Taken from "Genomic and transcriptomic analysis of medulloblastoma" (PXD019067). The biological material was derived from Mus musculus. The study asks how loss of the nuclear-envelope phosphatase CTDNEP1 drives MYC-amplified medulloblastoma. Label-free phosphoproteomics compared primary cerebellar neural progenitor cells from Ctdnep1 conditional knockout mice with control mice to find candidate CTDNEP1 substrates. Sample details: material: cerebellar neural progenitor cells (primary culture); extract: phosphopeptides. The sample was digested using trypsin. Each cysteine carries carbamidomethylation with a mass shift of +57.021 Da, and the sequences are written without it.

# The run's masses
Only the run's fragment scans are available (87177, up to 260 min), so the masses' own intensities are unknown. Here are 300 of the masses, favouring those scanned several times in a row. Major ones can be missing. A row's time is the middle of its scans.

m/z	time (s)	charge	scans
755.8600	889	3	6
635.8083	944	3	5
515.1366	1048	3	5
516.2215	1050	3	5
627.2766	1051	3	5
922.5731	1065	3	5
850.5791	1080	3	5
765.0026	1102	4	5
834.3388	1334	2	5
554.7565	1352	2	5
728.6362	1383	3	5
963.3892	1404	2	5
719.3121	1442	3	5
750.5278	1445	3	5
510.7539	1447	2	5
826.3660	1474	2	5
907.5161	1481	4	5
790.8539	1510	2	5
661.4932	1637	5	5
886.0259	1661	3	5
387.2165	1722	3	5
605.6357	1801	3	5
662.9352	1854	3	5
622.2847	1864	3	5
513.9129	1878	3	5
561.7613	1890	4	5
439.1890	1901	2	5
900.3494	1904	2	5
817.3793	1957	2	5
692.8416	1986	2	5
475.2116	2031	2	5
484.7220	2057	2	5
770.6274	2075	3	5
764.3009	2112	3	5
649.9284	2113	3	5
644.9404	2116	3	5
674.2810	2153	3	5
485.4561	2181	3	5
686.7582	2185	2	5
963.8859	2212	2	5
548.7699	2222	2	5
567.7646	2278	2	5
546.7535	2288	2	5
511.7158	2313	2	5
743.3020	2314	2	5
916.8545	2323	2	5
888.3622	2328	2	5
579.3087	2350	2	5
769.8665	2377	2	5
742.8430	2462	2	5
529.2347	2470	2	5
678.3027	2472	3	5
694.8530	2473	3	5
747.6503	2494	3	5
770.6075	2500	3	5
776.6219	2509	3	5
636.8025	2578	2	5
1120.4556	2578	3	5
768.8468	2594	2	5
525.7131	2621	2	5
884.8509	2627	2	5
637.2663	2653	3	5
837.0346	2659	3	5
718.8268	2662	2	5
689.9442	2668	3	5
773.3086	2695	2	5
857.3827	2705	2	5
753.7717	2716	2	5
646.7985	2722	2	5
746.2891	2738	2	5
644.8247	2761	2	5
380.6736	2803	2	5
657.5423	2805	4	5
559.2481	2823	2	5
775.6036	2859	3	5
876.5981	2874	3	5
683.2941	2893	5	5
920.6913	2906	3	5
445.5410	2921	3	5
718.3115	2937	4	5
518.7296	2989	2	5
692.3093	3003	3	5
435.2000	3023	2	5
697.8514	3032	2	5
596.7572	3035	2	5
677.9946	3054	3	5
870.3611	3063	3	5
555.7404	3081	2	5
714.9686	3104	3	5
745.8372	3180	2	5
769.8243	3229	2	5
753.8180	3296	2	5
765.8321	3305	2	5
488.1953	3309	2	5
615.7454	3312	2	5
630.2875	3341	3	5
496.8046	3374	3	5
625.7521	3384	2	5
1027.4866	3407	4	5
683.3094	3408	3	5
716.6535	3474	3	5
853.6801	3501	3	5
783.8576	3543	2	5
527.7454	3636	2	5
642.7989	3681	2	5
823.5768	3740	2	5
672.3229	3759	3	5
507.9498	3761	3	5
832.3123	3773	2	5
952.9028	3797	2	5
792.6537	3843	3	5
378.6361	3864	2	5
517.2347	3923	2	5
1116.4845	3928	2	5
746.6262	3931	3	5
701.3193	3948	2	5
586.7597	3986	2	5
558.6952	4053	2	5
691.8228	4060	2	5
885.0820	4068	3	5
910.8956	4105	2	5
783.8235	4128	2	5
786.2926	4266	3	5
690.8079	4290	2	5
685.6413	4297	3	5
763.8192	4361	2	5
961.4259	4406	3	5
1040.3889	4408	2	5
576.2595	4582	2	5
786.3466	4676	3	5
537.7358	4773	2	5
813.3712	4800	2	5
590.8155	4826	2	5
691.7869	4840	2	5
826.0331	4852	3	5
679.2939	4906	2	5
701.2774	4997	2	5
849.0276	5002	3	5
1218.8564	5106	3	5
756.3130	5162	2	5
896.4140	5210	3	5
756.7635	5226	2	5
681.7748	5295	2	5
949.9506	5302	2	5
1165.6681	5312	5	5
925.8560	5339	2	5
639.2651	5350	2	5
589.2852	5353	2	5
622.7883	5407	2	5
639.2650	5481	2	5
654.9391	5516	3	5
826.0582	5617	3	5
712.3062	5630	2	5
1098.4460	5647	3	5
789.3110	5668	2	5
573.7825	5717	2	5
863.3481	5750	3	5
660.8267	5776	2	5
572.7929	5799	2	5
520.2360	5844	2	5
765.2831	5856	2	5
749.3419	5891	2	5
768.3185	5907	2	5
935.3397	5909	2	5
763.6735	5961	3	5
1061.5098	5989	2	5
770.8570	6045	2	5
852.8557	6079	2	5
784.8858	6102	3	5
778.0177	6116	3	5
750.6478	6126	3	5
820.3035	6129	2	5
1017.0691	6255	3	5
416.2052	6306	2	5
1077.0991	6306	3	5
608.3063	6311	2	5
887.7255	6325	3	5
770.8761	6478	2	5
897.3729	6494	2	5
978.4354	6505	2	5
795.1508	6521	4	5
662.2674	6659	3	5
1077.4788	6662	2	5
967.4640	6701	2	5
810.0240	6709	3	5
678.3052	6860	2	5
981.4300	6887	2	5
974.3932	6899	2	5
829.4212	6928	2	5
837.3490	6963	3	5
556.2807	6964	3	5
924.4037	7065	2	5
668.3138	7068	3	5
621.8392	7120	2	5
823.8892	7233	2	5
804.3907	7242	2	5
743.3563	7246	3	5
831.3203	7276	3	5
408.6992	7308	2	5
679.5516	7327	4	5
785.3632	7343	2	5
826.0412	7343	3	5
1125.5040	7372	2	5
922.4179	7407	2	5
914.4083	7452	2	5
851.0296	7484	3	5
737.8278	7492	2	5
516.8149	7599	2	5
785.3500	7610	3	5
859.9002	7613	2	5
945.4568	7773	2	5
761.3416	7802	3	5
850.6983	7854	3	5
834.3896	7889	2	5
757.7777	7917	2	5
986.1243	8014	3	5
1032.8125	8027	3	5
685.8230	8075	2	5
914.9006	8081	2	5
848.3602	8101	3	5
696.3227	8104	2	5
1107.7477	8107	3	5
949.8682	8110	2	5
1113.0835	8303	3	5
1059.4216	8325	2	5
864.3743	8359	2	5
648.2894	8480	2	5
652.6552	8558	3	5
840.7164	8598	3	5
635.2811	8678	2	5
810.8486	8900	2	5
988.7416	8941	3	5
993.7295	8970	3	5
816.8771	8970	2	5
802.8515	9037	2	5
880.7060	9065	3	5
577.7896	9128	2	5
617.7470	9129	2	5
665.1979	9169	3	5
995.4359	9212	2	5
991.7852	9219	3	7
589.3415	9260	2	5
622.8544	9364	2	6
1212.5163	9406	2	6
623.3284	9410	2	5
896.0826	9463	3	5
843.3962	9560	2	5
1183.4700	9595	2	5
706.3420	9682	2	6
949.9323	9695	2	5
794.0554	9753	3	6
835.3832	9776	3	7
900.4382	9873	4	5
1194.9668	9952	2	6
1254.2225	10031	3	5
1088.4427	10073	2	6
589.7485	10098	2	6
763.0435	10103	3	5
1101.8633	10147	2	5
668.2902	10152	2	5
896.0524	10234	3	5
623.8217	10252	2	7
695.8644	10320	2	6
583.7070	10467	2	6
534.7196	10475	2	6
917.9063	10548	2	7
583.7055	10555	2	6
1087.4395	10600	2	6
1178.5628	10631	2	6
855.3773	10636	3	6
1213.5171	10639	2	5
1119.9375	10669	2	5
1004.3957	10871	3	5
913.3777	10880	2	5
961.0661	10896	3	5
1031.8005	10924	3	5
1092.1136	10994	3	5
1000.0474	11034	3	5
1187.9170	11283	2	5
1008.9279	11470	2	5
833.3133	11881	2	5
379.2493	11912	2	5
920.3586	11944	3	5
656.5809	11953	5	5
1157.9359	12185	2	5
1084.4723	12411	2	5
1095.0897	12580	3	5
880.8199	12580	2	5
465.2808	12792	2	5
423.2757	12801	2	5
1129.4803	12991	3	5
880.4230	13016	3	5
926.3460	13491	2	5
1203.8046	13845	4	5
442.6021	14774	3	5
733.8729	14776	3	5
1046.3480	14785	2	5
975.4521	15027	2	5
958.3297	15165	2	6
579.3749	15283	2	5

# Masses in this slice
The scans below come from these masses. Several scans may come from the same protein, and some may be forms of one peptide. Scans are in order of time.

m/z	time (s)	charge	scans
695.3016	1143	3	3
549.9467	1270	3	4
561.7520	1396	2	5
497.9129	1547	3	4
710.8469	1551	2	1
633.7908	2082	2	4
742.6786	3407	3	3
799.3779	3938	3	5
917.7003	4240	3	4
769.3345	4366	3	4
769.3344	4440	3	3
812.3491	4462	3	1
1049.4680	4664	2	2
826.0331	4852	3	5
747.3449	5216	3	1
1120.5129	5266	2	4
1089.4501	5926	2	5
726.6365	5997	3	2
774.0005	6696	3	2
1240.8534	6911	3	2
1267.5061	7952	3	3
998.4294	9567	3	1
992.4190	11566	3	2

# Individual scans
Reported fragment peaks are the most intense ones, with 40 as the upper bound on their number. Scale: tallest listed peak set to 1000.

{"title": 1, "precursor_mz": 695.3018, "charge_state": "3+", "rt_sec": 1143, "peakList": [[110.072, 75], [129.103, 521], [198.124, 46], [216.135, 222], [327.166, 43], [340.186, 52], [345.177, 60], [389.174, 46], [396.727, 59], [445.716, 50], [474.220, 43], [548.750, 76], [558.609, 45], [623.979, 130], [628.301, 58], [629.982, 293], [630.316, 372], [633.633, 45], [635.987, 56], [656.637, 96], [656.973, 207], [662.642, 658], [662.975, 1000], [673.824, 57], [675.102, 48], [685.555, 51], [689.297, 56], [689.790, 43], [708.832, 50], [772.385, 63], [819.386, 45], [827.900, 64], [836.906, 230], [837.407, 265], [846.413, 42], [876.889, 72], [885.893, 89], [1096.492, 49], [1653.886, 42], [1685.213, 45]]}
Peptide candidates:
- SKEEQELHDIHS(ph)T(ph)RSK - 90%
- SKEEQELHDIHS(ph)TRS(ph)K - 5%
Matched peaks under the best match: 662.975 (parent-H3PO4(3+) 13C), 662.642 (parent-H3PO4(3+)), 129.103 (y1-H2O), 216.135 (b2), 885.893 (y14-H3PO4(2+)), 548.750 (b9(2+)), 110.072 (H immonium), 876.889 (b14-H3PO4(2+)), 345.177 (b3), 628.301 (y10-H3PO4(2+)), 673.824 (b11(2+)), 689.297 (parent-H2O(3+)), 445.716 (y7-H3PO4(2+)), 1096.492 (b9), 198.124 (b2-H2O), 389.174 (y6-H3PO4(2+)), 474.220 (b4), 327.166 (b3-H2O)

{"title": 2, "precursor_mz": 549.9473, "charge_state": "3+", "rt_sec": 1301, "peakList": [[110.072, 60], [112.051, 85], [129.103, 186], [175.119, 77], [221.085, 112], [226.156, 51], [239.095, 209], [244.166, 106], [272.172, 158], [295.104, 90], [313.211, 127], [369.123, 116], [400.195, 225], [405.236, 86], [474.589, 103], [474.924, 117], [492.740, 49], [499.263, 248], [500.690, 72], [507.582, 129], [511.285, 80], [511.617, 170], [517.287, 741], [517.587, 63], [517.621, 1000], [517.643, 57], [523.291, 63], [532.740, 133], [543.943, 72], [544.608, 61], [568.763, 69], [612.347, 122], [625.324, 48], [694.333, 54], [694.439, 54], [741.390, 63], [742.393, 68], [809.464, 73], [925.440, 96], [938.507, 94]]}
Peptide candidates:
- RAGDVLEDS(ph)PKRPK - 99%
Matched peaks: 517.621 (parent-H3PO4(3+) 13C), 517.287 (parent-H3PO4(3+)), 499.263 (b5), 400.195 (b4), 129.103 (y1-H2O), 313.211 (y5(2+)), 612.347 (b6), 244.166 (y2), 925.440 (b9-H3PO4), 938.507 (y8-H3PO4), 405.236 (y7-H3PO4(2+)), 809.464 (y7-H3PO4), 543.943 (parent-H2O(3+)), 741.390 (b7), 694.439 (y6-H3PO4), 226.156 (y2-H2O)

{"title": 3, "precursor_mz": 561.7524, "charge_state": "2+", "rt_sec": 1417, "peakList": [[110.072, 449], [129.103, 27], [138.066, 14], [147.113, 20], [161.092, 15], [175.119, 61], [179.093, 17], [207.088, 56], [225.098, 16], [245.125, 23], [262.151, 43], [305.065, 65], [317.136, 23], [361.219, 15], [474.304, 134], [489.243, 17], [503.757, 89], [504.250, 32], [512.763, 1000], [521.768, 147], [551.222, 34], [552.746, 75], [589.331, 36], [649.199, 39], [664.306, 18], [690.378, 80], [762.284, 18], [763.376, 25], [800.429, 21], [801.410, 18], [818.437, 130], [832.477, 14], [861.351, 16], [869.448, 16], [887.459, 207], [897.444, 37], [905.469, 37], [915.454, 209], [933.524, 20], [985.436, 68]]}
Peptide candidates:
- HS(ph)QTDLVSR - 99%
Matched peaks: 512.763 (parent-H3PO4(2+)), 110.072 (H immonium), 887.459 (y8-H3PO4), 474.304 (y4), 818.437 (y7), 690.378 (y6), 552.746 (parent-H2O(2+)), 985.436 (y8), 305.065 (b2), 175.119 (y1), 207.088 (b2-H3PO4), 262.151 (y2), 649.199 (b5), 589.331 (y5), 551.222 (b5-H3PO4), 763.376 (b7-H3PO4), 245.125 (y2-NH3), 800.429 (y7-H2O), 664.306 (b6-H3PO4), 801.410 (y7-NH3), 762.284 (b6), 861.351 (b7), 361.219 (y3)

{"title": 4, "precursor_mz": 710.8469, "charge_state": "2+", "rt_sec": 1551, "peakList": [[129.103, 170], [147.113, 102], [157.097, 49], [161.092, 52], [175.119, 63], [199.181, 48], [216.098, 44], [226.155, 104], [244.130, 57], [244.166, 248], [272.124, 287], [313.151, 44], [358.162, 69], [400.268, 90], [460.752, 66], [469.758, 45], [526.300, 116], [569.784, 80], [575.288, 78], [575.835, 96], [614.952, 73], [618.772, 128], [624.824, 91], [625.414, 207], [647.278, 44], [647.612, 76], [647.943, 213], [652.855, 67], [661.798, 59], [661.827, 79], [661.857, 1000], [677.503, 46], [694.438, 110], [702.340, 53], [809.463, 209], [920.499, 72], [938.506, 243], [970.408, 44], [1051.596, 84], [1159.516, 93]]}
Peptide candidates:
- GDVLEDS(ph)PKRPK - 99%
Matched peaks: 661.857 (parent-H3PO4(2+)), 272.124 (b3), 244.166 (y2), 938.506 (y8-H3PO4), 809.463 (y7-H3PO4), 625.414 (y5), 129.103 (y1-H2O), 526.300 (y9-H3PO4(2+)), 694.438 (y6-H3PO4), 226.155 (y2-H2O), 147.113 (y1), 575.835 (y10-H3PO4(2+)), 1159.516 (b10-H2O), 624.824 (y10(2+)), 400.268 (y3), 1051.596 (y9-H3PO4), 575.288 (y9(2+)), 358.162 (int. LED), 244.130 (a3), 702.340 (parent-NH3(2+)), 469.758 (y8-H3PO4(2+))

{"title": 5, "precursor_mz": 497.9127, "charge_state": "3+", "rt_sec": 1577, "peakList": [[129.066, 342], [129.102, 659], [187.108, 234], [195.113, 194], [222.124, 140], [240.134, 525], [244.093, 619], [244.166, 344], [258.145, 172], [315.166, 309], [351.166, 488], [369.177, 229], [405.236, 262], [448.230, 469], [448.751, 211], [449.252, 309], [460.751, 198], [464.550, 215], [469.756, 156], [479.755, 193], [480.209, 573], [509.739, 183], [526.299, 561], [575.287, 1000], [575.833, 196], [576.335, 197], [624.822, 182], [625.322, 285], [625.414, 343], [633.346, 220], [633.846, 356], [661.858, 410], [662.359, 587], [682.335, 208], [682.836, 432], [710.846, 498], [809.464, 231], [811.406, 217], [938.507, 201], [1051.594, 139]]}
Relative to scan 4, the neutral mass is about 71.04 Da heavier. Shared peaks include scan 4's y2, y5, y9(2+) and y10(2+).
Peptide candidates:
- AGDVLEDS(ph)PKRPK - 99%
Matched peaks: 575.287 (y9(2+)), 129.102 (y1-H2O), 244.093 (b3), 662.359 (y12-H3PO4(2+) 13C), 526.299 (y9-H3PO4(2+)), 710.846 (y12(2+)), 661.858 (y12-H3PO4(2+)), 244.166 (y2), 625.414 (y5), 129.066 (b2), 405.236 (y7-H3PO4(2+)), 809.464 (y7-H3PO4), 633.346 (y11-H3PO4(2+)), 682.335 (y11(2+)), 938.507 (y8-H3PO4), 576.335 (y10-H3PO4(2+) 13C), 575.833 (y10-H3PO4(2+)), 509.739 (y8-H2O(2+)), 624.822 (y10(2+)), 469.756 (y8-H3PO4(2+)), 1051.594 (y9-H3PO4)

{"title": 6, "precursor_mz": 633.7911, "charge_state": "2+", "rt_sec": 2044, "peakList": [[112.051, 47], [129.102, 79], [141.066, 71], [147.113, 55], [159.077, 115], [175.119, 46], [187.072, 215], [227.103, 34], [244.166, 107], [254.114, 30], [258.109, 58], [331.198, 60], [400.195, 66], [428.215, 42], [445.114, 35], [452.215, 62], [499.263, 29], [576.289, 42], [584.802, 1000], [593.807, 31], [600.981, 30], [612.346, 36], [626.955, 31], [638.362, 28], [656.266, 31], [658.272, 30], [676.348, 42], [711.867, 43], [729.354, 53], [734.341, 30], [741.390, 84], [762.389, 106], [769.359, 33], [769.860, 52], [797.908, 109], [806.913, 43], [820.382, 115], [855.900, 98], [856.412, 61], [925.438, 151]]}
Against scan 2, the neutral mass is about 381.25 Da lighter. Shared peaks include that scan's b4, b5, b6, b7 and y2.
Peptide candidates:
- RAGDVLEDS(ph)PK - 99%
Matched peaks: 584.802 (parent-H3PO4(2+)), 925.438 (b9-H3PO4), 244.166 (y2), 741.390 (b7), 129.102 (y1-H2O), 400.195 (b4), 856.412 (b8), 147.113 (y1), 428.215 (y4-H3PO4), 612.346 (b6), 499.263 (b5)

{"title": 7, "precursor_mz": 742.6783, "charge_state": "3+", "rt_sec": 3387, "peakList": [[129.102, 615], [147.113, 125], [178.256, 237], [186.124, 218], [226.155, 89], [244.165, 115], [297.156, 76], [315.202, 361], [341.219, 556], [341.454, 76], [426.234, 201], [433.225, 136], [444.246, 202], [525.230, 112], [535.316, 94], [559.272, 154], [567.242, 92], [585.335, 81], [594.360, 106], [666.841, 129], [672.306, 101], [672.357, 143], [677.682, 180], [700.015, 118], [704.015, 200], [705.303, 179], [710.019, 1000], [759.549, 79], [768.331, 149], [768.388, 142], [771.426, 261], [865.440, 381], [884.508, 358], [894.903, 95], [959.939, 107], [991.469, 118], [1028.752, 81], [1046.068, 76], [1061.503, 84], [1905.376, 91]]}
Peptide candidates:
- KGS(ph)AEGSSDEEGKLVIDEPAK - 35%
- KGSAEGSS(ph)DEEGKLVIDEPAK - 25%
- KGSAEGS(ph)SDEEGKLVIDEPAK - 25%
Matched peaks under the best match: 710.019 (parent-H3PO4(3+)), 129.102 (y1-H2O), 315.202 (y3), 884.508 (y8), 771.426 (y7), 186.124 (b2), 444.246 (y4), 426.234 (y4-H2O), 559.272 (y5), 672.357 (y6), 147.113 (y1), 991.469 (b20-H3PO4(2+)), 535.316 (y10(2+))

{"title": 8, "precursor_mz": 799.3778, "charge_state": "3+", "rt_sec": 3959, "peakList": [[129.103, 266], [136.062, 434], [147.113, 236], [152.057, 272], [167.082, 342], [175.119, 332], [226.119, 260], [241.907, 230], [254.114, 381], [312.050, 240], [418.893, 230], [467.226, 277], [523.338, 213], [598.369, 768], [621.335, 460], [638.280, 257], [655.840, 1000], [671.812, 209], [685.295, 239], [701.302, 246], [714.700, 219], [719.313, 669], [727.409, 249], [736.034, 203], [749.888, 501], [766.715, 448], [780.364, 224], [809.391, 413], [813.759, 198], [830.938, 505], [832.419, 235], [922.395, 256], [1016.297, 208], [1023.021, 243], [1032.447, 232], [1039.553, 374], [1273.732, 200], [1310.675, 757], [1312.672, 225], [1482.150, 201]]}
Peptide candidates:
- SS(ph)PPATDPGPVPSSPSQEPPTKR - 65%
- S(ph)SPPATDPGPVPSSPSQEPPTKR - 20%
Matched peaks under the best match: 655.840 (y12(2+)), 598.369 (y5), 1310.675 (y12), 830.938 (y16(2+)), 766.715 (parent-H3PO4(3+)), 254.114 (b3-H3PO4), 1039.553 (y9), 175.119 (y1), 638.280 (b7-H3PO4), 727.409 (y6), 1023.021 (y20(2+)), 714.700 (y21(3+))

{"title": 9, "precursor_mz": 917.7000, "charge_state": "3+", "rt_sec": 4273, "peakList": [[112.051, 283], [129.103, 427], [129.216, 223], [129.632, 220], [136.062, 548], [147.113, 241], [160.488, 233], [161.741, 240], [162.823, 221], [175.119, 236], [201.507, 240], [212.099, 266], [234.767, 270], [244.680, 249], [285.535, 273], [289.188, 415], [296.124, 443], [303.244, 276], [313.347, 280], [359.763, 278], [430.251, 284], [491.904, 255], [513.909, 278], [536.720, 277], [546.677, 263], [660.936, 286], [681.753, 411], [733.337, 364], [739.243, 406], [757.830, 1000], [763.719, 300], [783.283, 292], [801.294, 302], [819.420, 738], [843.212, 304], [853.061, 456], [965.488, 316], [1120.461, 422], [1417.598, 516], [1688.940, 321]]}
Peptide candidates:
- NST(ph)PSEPDSGQGPPAEEEEGEEEAAK - 25%
- NSTPS(ph)EPDSGQGPPAEEEEGEEEAAK - 15%
- NS(ph)TPSEPDSGQGPPAEEEEGEEEAAK - 10%
Matched peaks under the best match: 757.830 (y14(2+)), 1417.598 (y13), 129.103 (y1-H2O), 1120.461 (y10), 289.188 (y3), 733.337 (y7), 147.113 (y1)

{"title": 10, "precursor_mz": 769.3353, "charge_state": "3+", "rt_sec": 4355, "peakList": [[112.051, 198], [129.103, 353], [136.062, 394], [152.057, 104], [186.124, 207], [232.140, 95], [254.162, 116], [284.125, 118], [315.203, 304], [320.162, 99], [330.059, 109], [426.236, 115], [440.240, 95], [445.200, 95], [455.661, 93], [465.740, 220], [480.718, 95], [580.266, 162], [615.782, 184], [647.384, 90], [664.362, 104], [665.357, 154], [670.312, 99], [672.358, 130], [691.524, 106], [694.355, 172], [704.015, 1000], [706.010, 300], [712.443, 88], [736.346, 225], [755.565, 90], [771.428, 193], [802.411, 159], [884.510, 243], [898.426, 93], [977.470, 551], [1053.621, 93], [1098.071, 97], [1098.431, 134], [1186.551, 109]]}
Peptide candidates:
- KGS(ph)AEGS(ph)SDEEGKLVIDEPAK - 35%
- KGS(ph)AEGSS(ph)DEEGKLVIDEPAK - 30%
- KGSAEGS(ph)S(ph)DEEGKLVIDEPAK - 25%
Matched peaks under the best match: 129.103 (y1-H2O), 315.203 (y3), 884.510 (y8), 186.124 (b2), 771.428 (y7), 672.358 (y6), 426.236 (y4-H2O), 664.362 (y12(2+))

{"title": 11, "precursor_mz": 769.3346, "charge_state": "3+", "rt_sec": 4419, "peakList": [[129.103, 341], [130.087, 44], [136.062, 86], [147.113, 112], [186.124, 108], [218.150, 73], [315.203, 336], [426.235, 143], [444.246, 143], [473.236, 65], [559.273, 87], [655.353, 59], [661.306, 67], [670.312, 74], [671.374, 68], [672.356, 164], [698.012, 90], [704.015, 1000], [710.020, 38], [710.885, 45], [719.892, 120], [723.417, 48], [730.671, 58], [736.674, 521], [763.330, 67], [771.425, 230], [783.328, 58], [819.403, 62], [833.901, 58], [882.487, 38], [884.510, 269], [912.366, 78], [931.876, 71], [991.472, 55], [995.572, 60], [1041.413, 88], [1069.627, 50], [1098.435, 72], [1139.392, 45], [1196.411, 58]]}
Peptide candidates:
- KGSAEGS(ph)S(ph)DEEGKLVIDEPAK - 80%
- KGS(ph)AEGSS(ph)DEEGKLVIDEPAK - 10%
- KGS(ph)AEGS(ph)SDEEGKLVIDEPAK - 10%
Matched peaks under the best match: 736.674 (parent-H3PO4(3+)), 129.103 (y1-H2O), 315.203 (y3), 884.510 (y8), 771.425 (y7), 672.356 (y6), 444.246 (y4), 426.235 (y4-H2O), 147.113 (y1), 186.124 (b2), 559.273 (y5), 218.150 (y2), 931.876 (b17(2+)), 763.330 (parent-H2O(3+)), 473.236 (b5), 995.572 (y9-NH3), 655.353 (y12-H2O(2+)), 1196.411 (b12-H3PO4), 1069.627 (y10), 1139.392 (b11-H3PO4), 130.087 (y1-NH3)

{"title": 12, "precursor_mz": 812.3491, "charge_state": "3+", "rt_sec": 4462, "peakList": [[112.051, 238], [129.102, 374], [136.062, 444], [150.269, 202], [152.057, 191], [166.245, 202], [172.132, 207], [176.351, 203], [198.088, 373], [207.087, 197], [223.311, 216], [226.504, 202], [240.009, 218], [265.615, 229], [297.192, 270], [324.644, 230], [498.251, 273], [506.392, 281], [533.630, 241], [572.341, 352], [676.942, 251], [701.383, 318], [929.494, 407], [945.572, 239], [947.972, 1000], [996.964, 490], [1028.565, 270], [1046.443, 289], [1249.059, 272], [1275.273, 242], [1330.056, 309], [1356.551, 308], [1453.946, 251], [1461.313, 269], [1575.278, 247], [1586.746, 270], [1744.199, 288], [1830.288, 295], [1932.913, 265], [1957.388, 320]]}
Peptide candidates:
- GSAEGS(ph)S(ph)DEEGKLVIDEPAKEK - 55%
Matched peaks: 996.964 (y18-H3PO4(2+)), 929.494 (y8), 129.102 (y1-H2O), 198.088 (b3-H2O), 572.341 (y5), 701.383 (y6), 1028.565 (y9)

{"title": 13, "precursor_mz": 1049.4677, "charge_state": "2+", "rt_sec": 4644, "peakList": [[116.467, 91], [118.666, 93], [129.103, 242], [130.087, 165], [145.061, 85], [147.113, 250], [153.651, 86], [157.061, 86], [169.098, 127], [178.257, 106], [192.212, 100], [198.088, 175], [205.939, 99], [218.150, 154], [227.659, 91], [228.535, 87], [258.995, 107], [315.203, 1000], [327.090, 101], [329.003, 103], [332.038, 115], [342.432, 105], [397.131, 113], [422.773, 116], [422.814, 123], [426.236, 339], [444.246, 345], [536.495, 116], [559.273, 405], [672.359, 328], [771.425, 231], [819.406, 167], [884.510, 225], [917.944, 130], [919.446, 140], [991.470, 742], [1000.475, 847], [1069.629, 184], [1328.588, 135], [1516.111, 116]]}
Peptide candidates:
- GSAEGSS(ph)DEEGKLVIDEPAK - 60%
- GSAEGS(ph)SDEEGKLVIDEPAK - 30%
- GS(ph)AEGSSDEEGKLVIDEPAK - 5%
Matched peaks under the best match: 315.203 (y3), 1000.475 (parent-H3PO4(2+)), 559.273 (y5), 444.246 (y4), 426.236 (y4-H2O), 672.359 (y6), 147.113 (y1), 129.103 (y1-H2O), 771.425 (y7), 884.510 (y8), 1069.629 (y10), 198.088 (b3-H2O), 130.087 (y1-NH3), 218.150 (y2), 1328.588 (b14-H3PO4), 169.098 (int. PA), 145.061 (b2)

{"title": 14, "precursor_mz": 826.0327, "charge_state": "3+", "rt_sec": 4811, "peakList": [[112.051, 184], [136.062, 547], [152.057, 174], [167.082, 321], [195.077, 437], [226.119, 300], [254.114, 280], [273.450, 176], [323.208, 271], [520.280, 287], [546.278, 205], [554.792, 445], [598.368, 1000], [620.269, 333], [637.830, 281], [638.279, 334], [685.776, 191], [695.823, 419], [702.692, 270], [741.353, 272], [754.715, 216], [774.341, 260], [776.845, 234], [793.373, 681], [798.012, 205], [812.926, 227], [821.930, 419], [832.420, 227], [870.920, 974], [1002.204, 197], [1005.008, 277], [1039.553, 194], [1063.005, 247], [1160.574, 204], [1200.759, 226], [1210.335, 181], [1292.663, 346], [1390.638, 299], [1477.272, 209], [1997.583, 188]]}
Peptide candidates:
- SS(ph)PPATDPGPVPSS(ph)PSQEPPTKR - 55%
- S(ph)SPPATDPGPVPSS(ph)PSQEPPTKR - 30%
Matched peaks under the best match: 598.368 (y5), 870.920 (y16(2+)), 793.373 (parent-H3PO4(3+)), 554.792 (y10-H3PO4(2+)), 821.930 (y16-H3PO4(2+)), 695.823 (y12(2+)), 1292.663 (y12-H3PO4), 638.279 (b7-H3PO4), 1390.638 (y12), 520.280 (y9(2+)), 254.114 (b3-H3PO4), 741.353 (y21(3+)), 1063.005 (y20(2+)), 1039.553 (y9)

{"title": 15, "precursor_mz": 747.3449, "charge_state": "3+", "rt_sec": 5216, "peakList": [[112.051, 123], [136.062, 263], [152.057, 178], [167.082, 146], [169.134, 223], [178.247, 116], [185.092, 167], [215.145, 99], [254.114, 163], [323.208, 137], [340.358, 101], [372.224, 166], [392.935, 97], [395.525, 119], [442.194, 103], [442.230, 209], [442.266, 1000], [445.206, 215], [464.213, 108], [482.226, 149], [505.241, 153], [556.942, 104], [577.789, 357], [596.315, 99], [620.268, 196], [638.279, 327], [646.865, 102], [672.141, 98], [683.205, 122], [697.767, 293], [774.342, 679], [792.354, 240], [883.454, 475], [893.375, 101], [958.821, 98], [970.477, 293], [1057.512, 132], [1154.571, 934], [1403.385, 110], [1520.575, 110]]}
Peptide candidates:
- SS(ph)PPATDPGPVPSSPSQEPPTK - 50%
- S(ph)SPPATDPGPVPSSPSQEPPTK - 25%
- SSPPAT(ph)DPGPVPSSPSQEPPTK - 15%
Matched peaks under the best match: 442.266 (y4), 1154.571 (y11), 883.454 (y8), 577.789 (y11(2+)), 638.279 (b7-H3PO4), 970.477 (y9), 792.354 (b9-H3PO4), 442.230 (y8(2+)), 185.092 (int. PS), 254.114 (b3-H3PO4), 482.226 (int. PPATD), 167.082 (int. PS-H2O), 1057.512 (y10), 442.194 (int. PSQE)

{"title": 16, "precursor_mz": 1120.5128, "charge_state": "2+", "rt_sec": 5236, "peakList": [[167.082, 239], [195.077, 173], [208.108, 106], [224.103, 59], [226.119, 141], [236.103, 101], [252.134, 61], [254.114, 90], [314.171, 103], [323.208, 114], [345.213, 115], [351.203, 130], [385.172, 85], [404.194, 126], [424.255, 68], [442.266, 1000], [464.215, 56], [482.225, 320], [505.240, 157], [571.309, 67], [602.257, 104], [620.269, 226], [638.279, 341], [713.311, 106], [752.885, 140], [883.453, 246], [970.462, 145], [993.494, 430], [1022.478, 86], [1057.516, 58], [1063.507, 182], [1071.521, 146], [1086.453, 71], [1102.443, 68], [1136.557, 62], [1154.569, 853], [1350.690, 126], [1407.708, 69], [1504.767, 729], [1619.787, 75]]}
Peptide candidates:
- SS(ph)PPATDPGPVPSSPSQEPPTK - 75%
- S(ph)SPPATDPGPVPSSPSQEPPTK - 25%
Matched peaks under the best match: 442.266 (y4), 1154.569 (y11), 1504.767 (y15), 993.494 (y20(2+)), 638.279 (b7-H3PO4), 482.225 (int. PPATD), 883.453 (y8), 1071.521 (parent-H3PO4(2+)), 752.885 (y15(2+)), 351.203 (int. PGPV), 1350.690 (y13), 345.213 (y3), 254.114 (b3-H3PO4), 385.172 (int. PATD), 1619.787 (y16), 1086.453 (b11), 1407.708 (y14), 424.255 (y4-H2O), 571.309 (y5), 1136.557 (y11-H2O), 252.134 (int. PGP), 1057.516 (y10)

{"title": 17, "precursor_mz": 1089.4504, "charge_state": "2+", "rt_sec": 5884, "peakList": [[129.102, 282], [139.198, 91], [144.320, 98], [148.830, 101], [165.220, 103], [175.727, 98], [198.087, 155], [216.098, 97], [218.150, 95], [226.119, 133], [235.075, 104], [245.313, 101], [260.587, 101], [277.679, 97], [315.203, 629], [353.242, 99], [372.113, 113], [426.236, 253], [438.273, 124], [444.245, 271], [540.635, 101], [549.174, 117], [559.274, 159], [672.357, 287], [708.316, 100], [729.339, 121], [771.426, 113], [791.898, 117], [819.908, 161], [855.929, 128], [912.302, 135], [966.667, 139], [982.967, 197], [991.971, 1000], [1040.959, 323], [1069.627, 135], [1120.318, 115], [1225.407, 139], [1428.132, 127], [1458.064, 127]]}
Peptide candidates:
- GSAEGS(ph)S(ph)DEEGKLVIDEPAK - 80%
Matched peaks: 315.203 (y3), 672.357 (y6), 129.102 (y1-H2O), 444.245 (y4), 426.236 (y4-H2O), 559.274 (y5), 198.087 (b3-H2O), 1069.627 (y10), 771.426 (y7), 216.098 (b3), 218.150 (y2)

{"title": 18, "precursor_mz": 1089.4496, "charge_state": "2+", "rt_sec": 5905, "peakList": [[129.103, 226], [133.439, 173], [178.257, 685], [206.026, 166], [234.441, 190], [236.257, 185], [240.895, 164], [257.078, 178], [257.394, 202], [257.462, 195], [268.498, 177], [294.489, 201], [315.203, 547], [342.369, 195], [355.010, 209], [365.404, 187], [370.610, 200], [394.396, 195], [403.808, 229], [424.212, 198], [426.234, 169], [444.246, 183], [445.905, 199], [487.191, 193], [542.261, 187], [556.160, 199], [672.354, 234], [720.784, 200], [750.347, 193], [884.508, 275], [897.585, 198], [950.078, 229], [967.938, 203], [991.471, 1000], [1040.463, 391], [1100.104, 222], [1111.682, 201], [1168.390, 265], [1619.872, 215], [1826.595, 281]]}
Peptide candidates:
- GS(ph)AEGSS(ph)DEEGKLVIDEPAK - 25%
- GSAEGS(ph)S(ph)DEEGKLVIDEPAK - 15%
- GS(ph)AEGS(ph)SDEEGKLVIDEPAK - 15%
Matched peaks under the best match: 315.203 (y3), 1040.463 (parent-H3PO4(2+)), 884.508 (y8), 672.354 (y6), 129.103 (y1-H2O), 444.246 (y4), 426.234 (y4-H2O)

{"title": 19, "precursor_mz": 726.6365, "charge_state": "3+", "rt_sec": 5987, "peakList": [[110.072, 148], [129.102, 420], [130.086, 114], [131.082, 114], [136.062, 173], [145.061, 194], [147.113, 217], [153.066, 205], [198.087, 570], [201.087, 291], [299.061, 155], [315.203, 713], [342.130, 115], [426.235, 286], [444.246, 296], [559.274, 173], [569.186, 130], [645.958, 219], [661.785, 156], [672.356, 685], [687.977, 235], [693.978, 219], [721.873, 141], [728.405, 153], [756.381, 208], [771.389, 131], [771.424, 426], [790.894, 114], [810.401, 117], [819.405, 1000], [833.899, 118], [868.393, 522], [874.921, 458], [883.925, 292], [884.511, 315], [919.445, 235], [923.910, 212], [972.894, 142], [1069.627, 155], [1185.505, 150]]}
Peptide candidates:
- GSAEGS(ph)S(ph)DEEGKLVIDEPAK - 95%
Matched peaks: 315.203 (y3), 672.356 (y6), 198.087 (b3-H2O), 868.393 (y16-H3PO4(2+)), 771.424 (y7), 129.102 (y1-H2O), 884.511 (y8), 444.246 (y4), 201.087 (int. AE), 426.235 (y4-H2O), 693.978 (parent-H3PO4(3+)), 147.113 (y1), 756.381 (y14-H3PO4(2+)), 145.061 (b2), 559.274 (y5), 1069.627 (y10), 972.894 (y17-H2O(2+)), 721.873 (y13(2+)), 342.130 (int. DEP), 130.086 (y1-NH3)

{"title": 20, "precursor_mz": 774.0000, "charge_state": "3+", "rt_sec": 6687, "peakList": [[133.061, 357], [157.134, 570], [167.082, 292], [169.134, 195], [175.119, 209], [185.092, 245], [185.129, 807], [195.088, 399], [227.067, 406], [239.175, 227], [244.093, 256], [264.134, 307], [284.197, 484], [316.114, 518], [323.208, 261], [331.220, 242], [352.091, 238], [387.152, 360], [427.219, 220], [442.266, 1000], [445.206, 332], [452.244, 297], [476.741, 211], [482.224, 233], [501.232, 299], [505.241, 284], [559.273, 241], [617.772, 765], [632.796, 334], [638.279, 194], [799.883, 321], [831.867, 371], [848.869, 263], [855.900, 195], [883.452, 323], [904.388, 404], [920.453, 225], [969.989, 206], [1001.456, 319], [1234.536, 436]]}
Peptide candidates:
- SS(ph)PPATDPGPVPSS(ph)PSQEPPTK - 40%
- S(ph)SPPATDPGPVPSS(ph)PSQEPPTK - 30%
- SSPPAT(ph)DPGPVPSS(ph)PSQEPPTK - 10%
Matched peaks under the best match: 442.266 (y4), 617.772 (y11(2+)), 1234.536 (y11), 883.452 (y8), 352.091 (b3), 482.224 (int. PPATD), 476.741 (y9-H3PO4(2+)), 638.279 (b7-H3PO4)

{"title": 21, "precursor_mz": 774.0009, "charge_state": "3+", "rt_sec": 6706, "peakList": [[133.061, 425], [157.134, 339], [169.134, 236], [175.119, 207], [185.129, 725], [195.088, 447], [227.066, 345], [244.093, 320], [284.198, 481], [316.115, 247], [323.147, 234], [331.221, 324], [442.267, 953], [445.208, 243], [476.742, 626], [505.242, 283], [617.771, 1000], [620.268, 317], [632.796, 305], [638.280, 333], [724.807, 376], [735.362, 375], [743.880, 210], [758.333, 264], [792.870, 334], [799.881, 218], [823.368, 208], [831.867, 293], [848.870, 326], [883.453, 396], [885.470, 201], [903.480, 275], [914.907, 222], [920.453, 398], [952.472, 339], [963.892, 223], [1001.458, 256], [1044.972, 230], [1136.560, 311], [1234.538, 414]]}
Peptide candidates:
- SS(ph)PPATDPGPVPSS(ph)PSQEPPTK - 35%
- S(ph)SPPATDPGPVPSS(ph)PSQEPPTK - 20%
Matched peaks under the best match: 617.771 (y11(2+)), 442.267 (y4), 476.742 (y9-H3PO4(2+)), 1234.538 (y11), 883.453 (y8), 952.472 (y9-H3PO4), 792.870 (y15(2+)), 638.280 (b7-H3PO4), 1136.560 (y11-H3PO4), 743.880 (y15-H3PO4(2+))

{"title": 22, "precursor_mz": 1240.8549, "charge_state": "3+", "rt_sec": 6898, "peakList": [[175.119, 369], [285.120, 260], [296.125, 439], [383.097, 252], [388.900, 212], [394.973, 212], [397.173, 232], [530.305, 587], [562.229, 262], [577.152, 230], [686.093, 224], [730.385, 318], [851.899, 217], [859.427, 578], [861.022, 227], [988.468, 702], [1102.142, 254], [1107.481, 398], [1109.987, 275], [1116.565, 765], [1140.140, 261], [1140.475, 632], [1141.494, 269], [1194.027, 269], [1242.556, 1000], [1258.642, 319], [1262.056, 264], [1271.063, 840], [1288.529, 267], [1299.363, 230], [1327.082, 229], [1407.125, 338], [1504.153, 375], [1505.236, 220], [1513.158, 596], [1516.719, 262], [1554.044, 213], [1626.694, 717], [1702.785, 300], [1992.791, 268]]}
Peptide candidates:
- NST(ph)PSEPDSGQGPPAEEEEGEEEAAKEEAEAQGVR - 55%
- NS(ph)TPSEPDSGQGPPAEEEEGEEEAAKEEAEAQGVR - 35%
Matched peaks under the best match: 1242.556 (y23(2+)), 1271.063 (y24(2+)), 1116.565 (y10), 988.468 (y9), 1513.158 (y29(2+)), 530.305 (y5), 859.427 (y8), 1504.153 (y29-H2O(2+)), 175.119 (y1), 1407.125 (y27(2+)), 1258.642 (y12), 730.385 (y7), 1702.785 (y16), 1109.987 (y20(2+)), 1194.027 (y22(2+)), 1262.056 (y24-H2O(2+)), 1516.719 (y14), 285.120 (b3-H3PO4), 383.097 (b3), 851.899 (y16(2+))

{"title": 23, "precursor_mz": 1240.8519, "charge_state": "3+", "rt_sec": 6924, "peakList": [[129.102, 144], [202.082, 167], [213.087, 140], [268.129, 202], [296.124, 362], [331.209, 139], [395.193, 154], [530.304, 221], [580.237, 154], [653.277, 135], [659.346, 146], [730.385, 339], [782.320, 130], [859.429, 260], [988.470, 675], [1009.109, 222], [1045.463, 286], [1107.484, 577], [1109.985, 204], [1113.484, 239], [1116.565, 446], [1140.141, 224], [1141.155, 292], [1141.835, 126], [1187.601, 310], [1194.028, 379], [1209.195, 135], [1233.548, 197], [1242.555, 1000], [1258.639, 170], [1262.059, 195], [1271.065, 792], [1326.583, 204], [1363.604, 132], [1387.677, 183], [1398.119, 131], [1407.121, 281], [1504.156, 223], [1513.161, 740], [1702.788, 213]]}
Peptide candidates:
- NST(ph)PSEPDSGQGPPAEEEEGEEEAAKEEAEAQGVR - 70%
- NSTPS(ph)EPDSGQGPPAEEEEGEEEAAKEEAEAQGVR - 20%
Matched peaks under the best match: 1242.555 (y23(2+)), 1271.065 (y24(2+)), 1513.161 (y29(2+)), 988.470 (y9), 1116.565 (y10), 1194.028 (y22(2+)), 730.385 (y7), 1187.601 (y11), 1045.463 (y19(2+)), 1407.121 (y27(2+)), 859.429 (y8), 1113.484 (y32(3+)), 1504.156 (y29-H2O(2+)), 530.304 (y5), 1702.788 (y16), 1109.985 (y20(2+)), 1326.583 (y25-NH3(2+)), 1233.548 (y23-H2O(2+)), 1262.059 (y24-H2O(2+)), 1387.677 (y13), 1258.639 (y12), 202.082 (b2), 395.193 (int. PPAE), 659.346 (y6), 213.087 (int. PD), 331.209 (y3), 653.277 (int. PPAEEE), 1363.604 (y26(2+)), 1398.119 (y27-H2O(2+))

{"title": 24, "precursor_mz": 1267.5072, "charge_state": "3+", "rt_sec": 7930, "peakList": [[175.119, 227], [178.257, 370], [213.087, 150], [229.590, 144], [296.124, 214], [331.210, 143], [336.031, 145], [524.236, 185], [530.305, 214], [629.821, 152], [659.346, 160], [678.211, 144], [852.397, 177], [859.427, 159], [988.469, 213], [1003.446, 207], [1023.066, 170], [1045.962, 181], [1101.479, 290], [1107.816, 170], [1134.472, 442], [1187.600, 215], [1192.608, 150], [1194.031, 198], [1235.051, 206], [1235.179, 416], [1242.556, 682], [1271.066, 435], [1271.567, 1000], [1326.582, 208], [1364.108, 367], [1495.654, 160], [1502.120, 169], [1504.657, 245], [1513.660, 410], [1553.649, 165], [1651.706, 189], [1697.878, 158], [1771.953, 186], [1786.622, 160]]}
Peptide candidates:
- NST(ph)PS(ph)EPDSGQGPPAEEEEGEEEAAKEEAEAQGVR - 30%
- NS(ph)T(ph)PSEPDSGQGPPAEEEEGEEEAAKEEAEAQGVR - 20%
- NS(ph)TPS(ph)EPDSGQGPPAEEEEGEEEAAKEEAEAQGVR - 15%
- NST(ph)PSEPDS(ph)GQGPPAEEEEGEEEAAKEEAEAQGVR - 10%
Matched peaks under the best match: 1271.567 (y24(2+) 13C), 1242.556 (y23(2+)), 1271.066 (y24(2+)), 1101.479 (y20-NH3(2+)), 1504.657 (y29-NH3(2+)), 175.119 (y1), 1187.600 (y11), 530.305 (y5), 988.469 (y9), 1326.582 (y25-NH3(2+)), 1194.031 (y22(2+)), 524.236 (int. PPAEE), 659.346 (y6), 859.427 (y8), 629.821 (y12(2+)), 678.211 (b6-H3PO4), 331.210 (y3)

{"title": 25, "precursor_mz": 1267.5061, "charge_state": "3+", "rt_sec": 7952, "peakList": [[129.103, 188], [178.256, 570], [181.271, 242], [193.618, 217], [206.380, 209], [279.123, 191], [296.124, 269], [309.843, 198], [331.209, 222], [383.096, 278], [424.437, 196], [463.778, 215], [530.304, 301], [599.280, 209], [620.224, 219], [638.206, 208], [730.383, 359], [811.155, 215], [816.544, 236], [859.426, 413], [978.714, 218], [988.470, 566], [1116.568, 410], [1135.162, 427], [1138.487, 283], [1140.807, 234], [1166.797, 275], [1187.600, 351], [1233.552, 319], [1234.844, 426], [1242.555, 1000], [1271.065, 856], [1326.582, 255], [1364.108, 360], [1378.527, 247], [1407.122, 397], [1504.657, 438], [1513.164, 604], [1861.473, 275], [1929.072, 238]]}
Peptide candidates:
- NST(ph)PS(ph)EPDSGQGPPAEEEEGEEEAAKEEAEAQGVR - 40%
- NS(ph)T(ph)PSEPDSGQGPPAEEEEGEEEAAKEEAEAQGVR - 25%
- NS(ph)TPS(ph)EPDSGQGPPAEEEEGEEEAAKEEAEAQGVR - 25%
Matched peaks under the best match: 1242.555 (y23(2+)), 1271.065 (y24(2+)), 1513.164 (y29(2+)), 988.470 (y9), 1504.657 (y29-NH3(2+)), 1234.844 (parent-H3PO4(3+)), 859.426 (y8), 1116.568 (y10), 1407.122 (y27(2+)), 730.383 (y7), 1187.600 (y11), 1233.552 (y23-H2O(2+)), 530.304 (y5), 383.096 (b3), 1326.582 (y25-NH3(2+)), 331.209 (y3)

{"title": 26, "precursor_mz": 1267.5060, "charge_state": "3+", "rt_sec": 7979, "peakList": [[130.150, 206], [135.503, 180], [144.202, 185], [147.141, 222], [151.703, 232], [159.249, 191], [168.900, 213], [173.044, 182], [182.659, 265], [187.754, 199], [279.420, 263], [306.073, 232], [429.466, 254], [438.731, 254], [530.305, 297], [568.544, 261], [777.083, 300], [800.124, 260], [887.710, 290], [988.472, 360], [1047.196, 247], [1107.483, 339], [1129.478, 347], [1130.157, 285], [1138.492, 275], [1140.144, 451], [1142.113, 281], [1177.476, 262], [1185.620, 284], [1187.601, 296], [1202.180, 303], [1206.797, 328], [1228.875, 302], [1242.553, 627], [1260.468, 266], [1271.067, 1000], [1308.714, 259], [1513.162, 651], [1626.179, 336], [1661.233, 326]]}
Peptide candidates:
- NS(ph)T(ph)PSEPDSGQGPPAEEEEGEEEAAKEEAEAQGVR - 35%
- NST(ph)PS(ph)EPDSGQGPPAEEEEGEEEAAKEEAEAQGVR - 15%
- NS(ph)TPS(ph)EPDSGQGPPAEEEEGEEEAAKEEAEAQGVR - 10%
Matched peaks under the best match: 1271.067 (y24(2+)), 1513.162 (y29(2+)), 1242.553 (y23(2+)), 988.472 (y9), 530.305 (y5), 1187.601 (y11)

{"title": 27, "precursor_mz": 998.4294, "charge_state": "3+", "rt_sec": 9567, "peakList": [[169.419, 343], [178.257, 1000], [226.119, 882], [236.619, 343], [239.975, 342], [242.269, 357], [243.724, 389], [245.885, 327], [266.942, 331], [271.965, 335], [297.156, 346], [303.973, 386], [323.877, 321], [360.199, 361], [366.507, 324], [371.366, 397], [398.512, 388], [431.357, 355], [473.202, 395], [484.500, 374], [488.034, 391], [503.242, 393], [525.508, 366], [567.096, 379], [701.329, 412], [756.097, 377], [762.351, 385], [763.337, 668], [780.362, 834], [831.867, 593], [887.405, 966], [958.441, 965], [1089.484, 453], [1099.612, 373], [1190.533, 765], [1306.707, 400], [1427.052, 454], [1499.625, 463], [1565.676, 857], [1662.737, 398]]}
Peptide candidates:
- QSHPTSAAPQASS(ph)PPDYTMAWAEYYR isolated at M+1 - 80%
- QSHPTSAAPQAS(ph)SPPDYTMAWAEYYR isolated at M+1 - 10%
Matched peaks under the best match: 887.405 (y6), 958.441 (y7), 226.119 (int. PQ), 1565.676 (y12), 780.362 (b8), 1190.533 (y9), 763.337 (b8-NH3), 831.867 (y13(2+)), 1089.484 (y8), 701.329 (y5), 1662.737 (y13), 473.202 (int. PPDY), 503.242 (b10(2+)), 762.351 (b8-H2O), 297.156 (int. APQ)

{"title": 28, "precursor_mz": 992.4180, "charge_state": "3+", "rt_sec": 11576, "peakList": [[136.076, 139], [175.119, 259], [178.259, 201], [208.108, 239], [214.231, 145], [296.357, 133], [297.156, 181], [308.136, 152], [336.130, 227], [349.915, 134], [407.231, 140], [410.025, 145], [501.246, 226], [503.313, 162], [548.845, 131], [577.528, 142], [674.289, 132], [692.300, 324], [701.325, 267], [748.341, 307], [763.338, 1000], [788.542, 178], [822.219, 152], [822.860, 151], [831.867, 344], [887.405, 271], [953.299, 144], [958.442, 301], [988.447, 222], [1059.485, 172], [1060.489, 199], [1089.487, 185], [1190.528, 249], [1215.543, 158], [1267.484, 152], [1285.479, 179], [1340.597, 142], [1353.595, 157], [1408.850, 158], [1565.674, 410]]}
Peptide candidates:
- (pyro)-QSHPTSAAPQASS(ph)PPDYTMAWAEYYR - 70%
- (pyro)-QSHPTSAAPQAS(ph)SPPDYTMAWAEYYR - 30%
Matched peaks under the best match: 763.338 (b8), 1565.674 (y12), 831.867 (y13(2+)), 692.300 (b7), 958.442 (y7), 887.405 (y6), 701.325 (y5), 175.119 (y1), 1190.528 (y9), 336.130 (b3), 501.246 (y3), 988.447 (b10), 1060.489 (b11 13C), 1089.487 (y8), 297.156 (int. APQ), 1059.485 (b11), 1215.543 (b13-H3PO4), 1353.595 (y10), 308.136 (a3), 822.860 (y13-H2O(2+)), 136.076 (Y immonium), 674.289 (b7-H2O)

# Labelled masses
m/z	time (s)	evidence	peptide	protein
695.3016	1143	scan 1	SKEEQELHDIHS(ph)T(ph)RSK (site uncertain)	Gpm6a
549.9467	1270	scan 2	RAGDVLEDS(ph)PKRPK	Hdgf
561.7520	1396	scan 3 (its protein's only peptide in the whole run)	HS(ph)QTDLVSR	Trp53i11 (rests on one peptide)
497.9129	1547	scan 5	AGDVLEDS(ph)PKRPK	Hdgf
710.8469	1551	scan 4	GDVLEDS(ph)PKRPK	Hdgf
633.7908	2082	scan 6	RAGDVLEDS(ph)PK	Hdgf
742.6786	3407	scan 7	KGS(ph)AEGSSDEEGKLVIDEPAK (site uncertain)	Hdgf
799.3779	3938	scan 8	SS(ph)PPATDPGPVPSSPSQEPPTKR (site uncertain)	Ubxn1
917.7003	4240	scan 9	NST(ph)PSEPDSGQGPPAEEEEGEEEAAK (only a guess)	Hdgf, if the peptide is right
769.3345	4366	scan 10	KGS(ph)AEGS(ph)SDEEGKLVIDEPAK (site uncertain)	Hdgf
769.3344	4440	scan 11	KGSAEGS(ph)S(ph)DEEGKLVIDEPAK (site uncertain)	Hdgf
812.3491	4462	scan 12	GSAEGS(ph)S(ph)DEEGKLVIDEPAKEK (uncertain)	Hdgf, if the peptide is right
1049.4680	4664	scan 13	GSAEGSS(ph)DEEGKLVIDEPAK (site uncertain)	Hdgf
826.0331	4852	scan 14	SS(ph)PPATDPGPVPSS(ph)PSQEPPTKR (site uncertain)	Ubxn1
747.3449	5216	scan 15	SS(ph)PPATDPGPVPSSPSQEPPTK (site uncertain)	Ubxn1
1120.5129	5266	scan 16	SS(ph)PPATDPGPVPSSPSQEPPTK (site uncertain)	Ubxn1
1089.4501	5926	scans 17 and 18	GSAEGS(ph)S(ph)DEEGKLVIDEPAK (uncertain)	Hdgf, if the peptide is right
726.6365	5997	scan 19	GSAEGS(ph)S(ph)DEEGKLVIDEPAK	Hdgf
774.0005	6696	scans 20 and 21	SS(ph)PPATDPGPVPSS(ph)PSQEPPTK (site uncertain)	Ubxn1
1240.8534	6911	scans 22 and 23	NST(ph)PSEPDSGQGPPAEEEEGEEEAAKEEAEAQGVR (site uncertain)	Hdgf
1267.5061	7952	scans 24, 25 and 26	NST(ph)PS(ph)EPDSGQGPPAEEEEGEEEAAKEEAEAQGVR (site uncertain)	Hdgf
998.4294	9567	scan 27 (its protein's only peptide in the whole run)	QSHPTSAAPQASS(ph)PPDYTMAWAEYYR isolated at M+1 (site uncertain)	Fubp3 (rests on one peptide)
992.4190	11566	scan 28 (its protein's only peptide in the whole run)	(pyro)-QSHPTSAAPQASS(ph)PPDYTMAWAEYYR (site uncertain)	Fubp3 (rests on one peptide)

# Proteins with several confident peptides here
- Scans 2, 4, 5, 6, 7, 10, 11, 13, 19, 22, 23 and 25: 7 peptides of Hepatoma-derived growth factor (Hdgf, P51859). These scans cover residues 126-146, 157-170 and 198-232 of its 237 residues. Scans 9, 12, 17, 18, 24 and 26 may belong here too.
- Scans 8, 14, 15, 16 and 20: 2 peptides of UBX domain-containing protein 1 (Ubxn1, Q922Y1). These scans cover residues 187-209 of its 297 residues. Scan 21 may belong here too.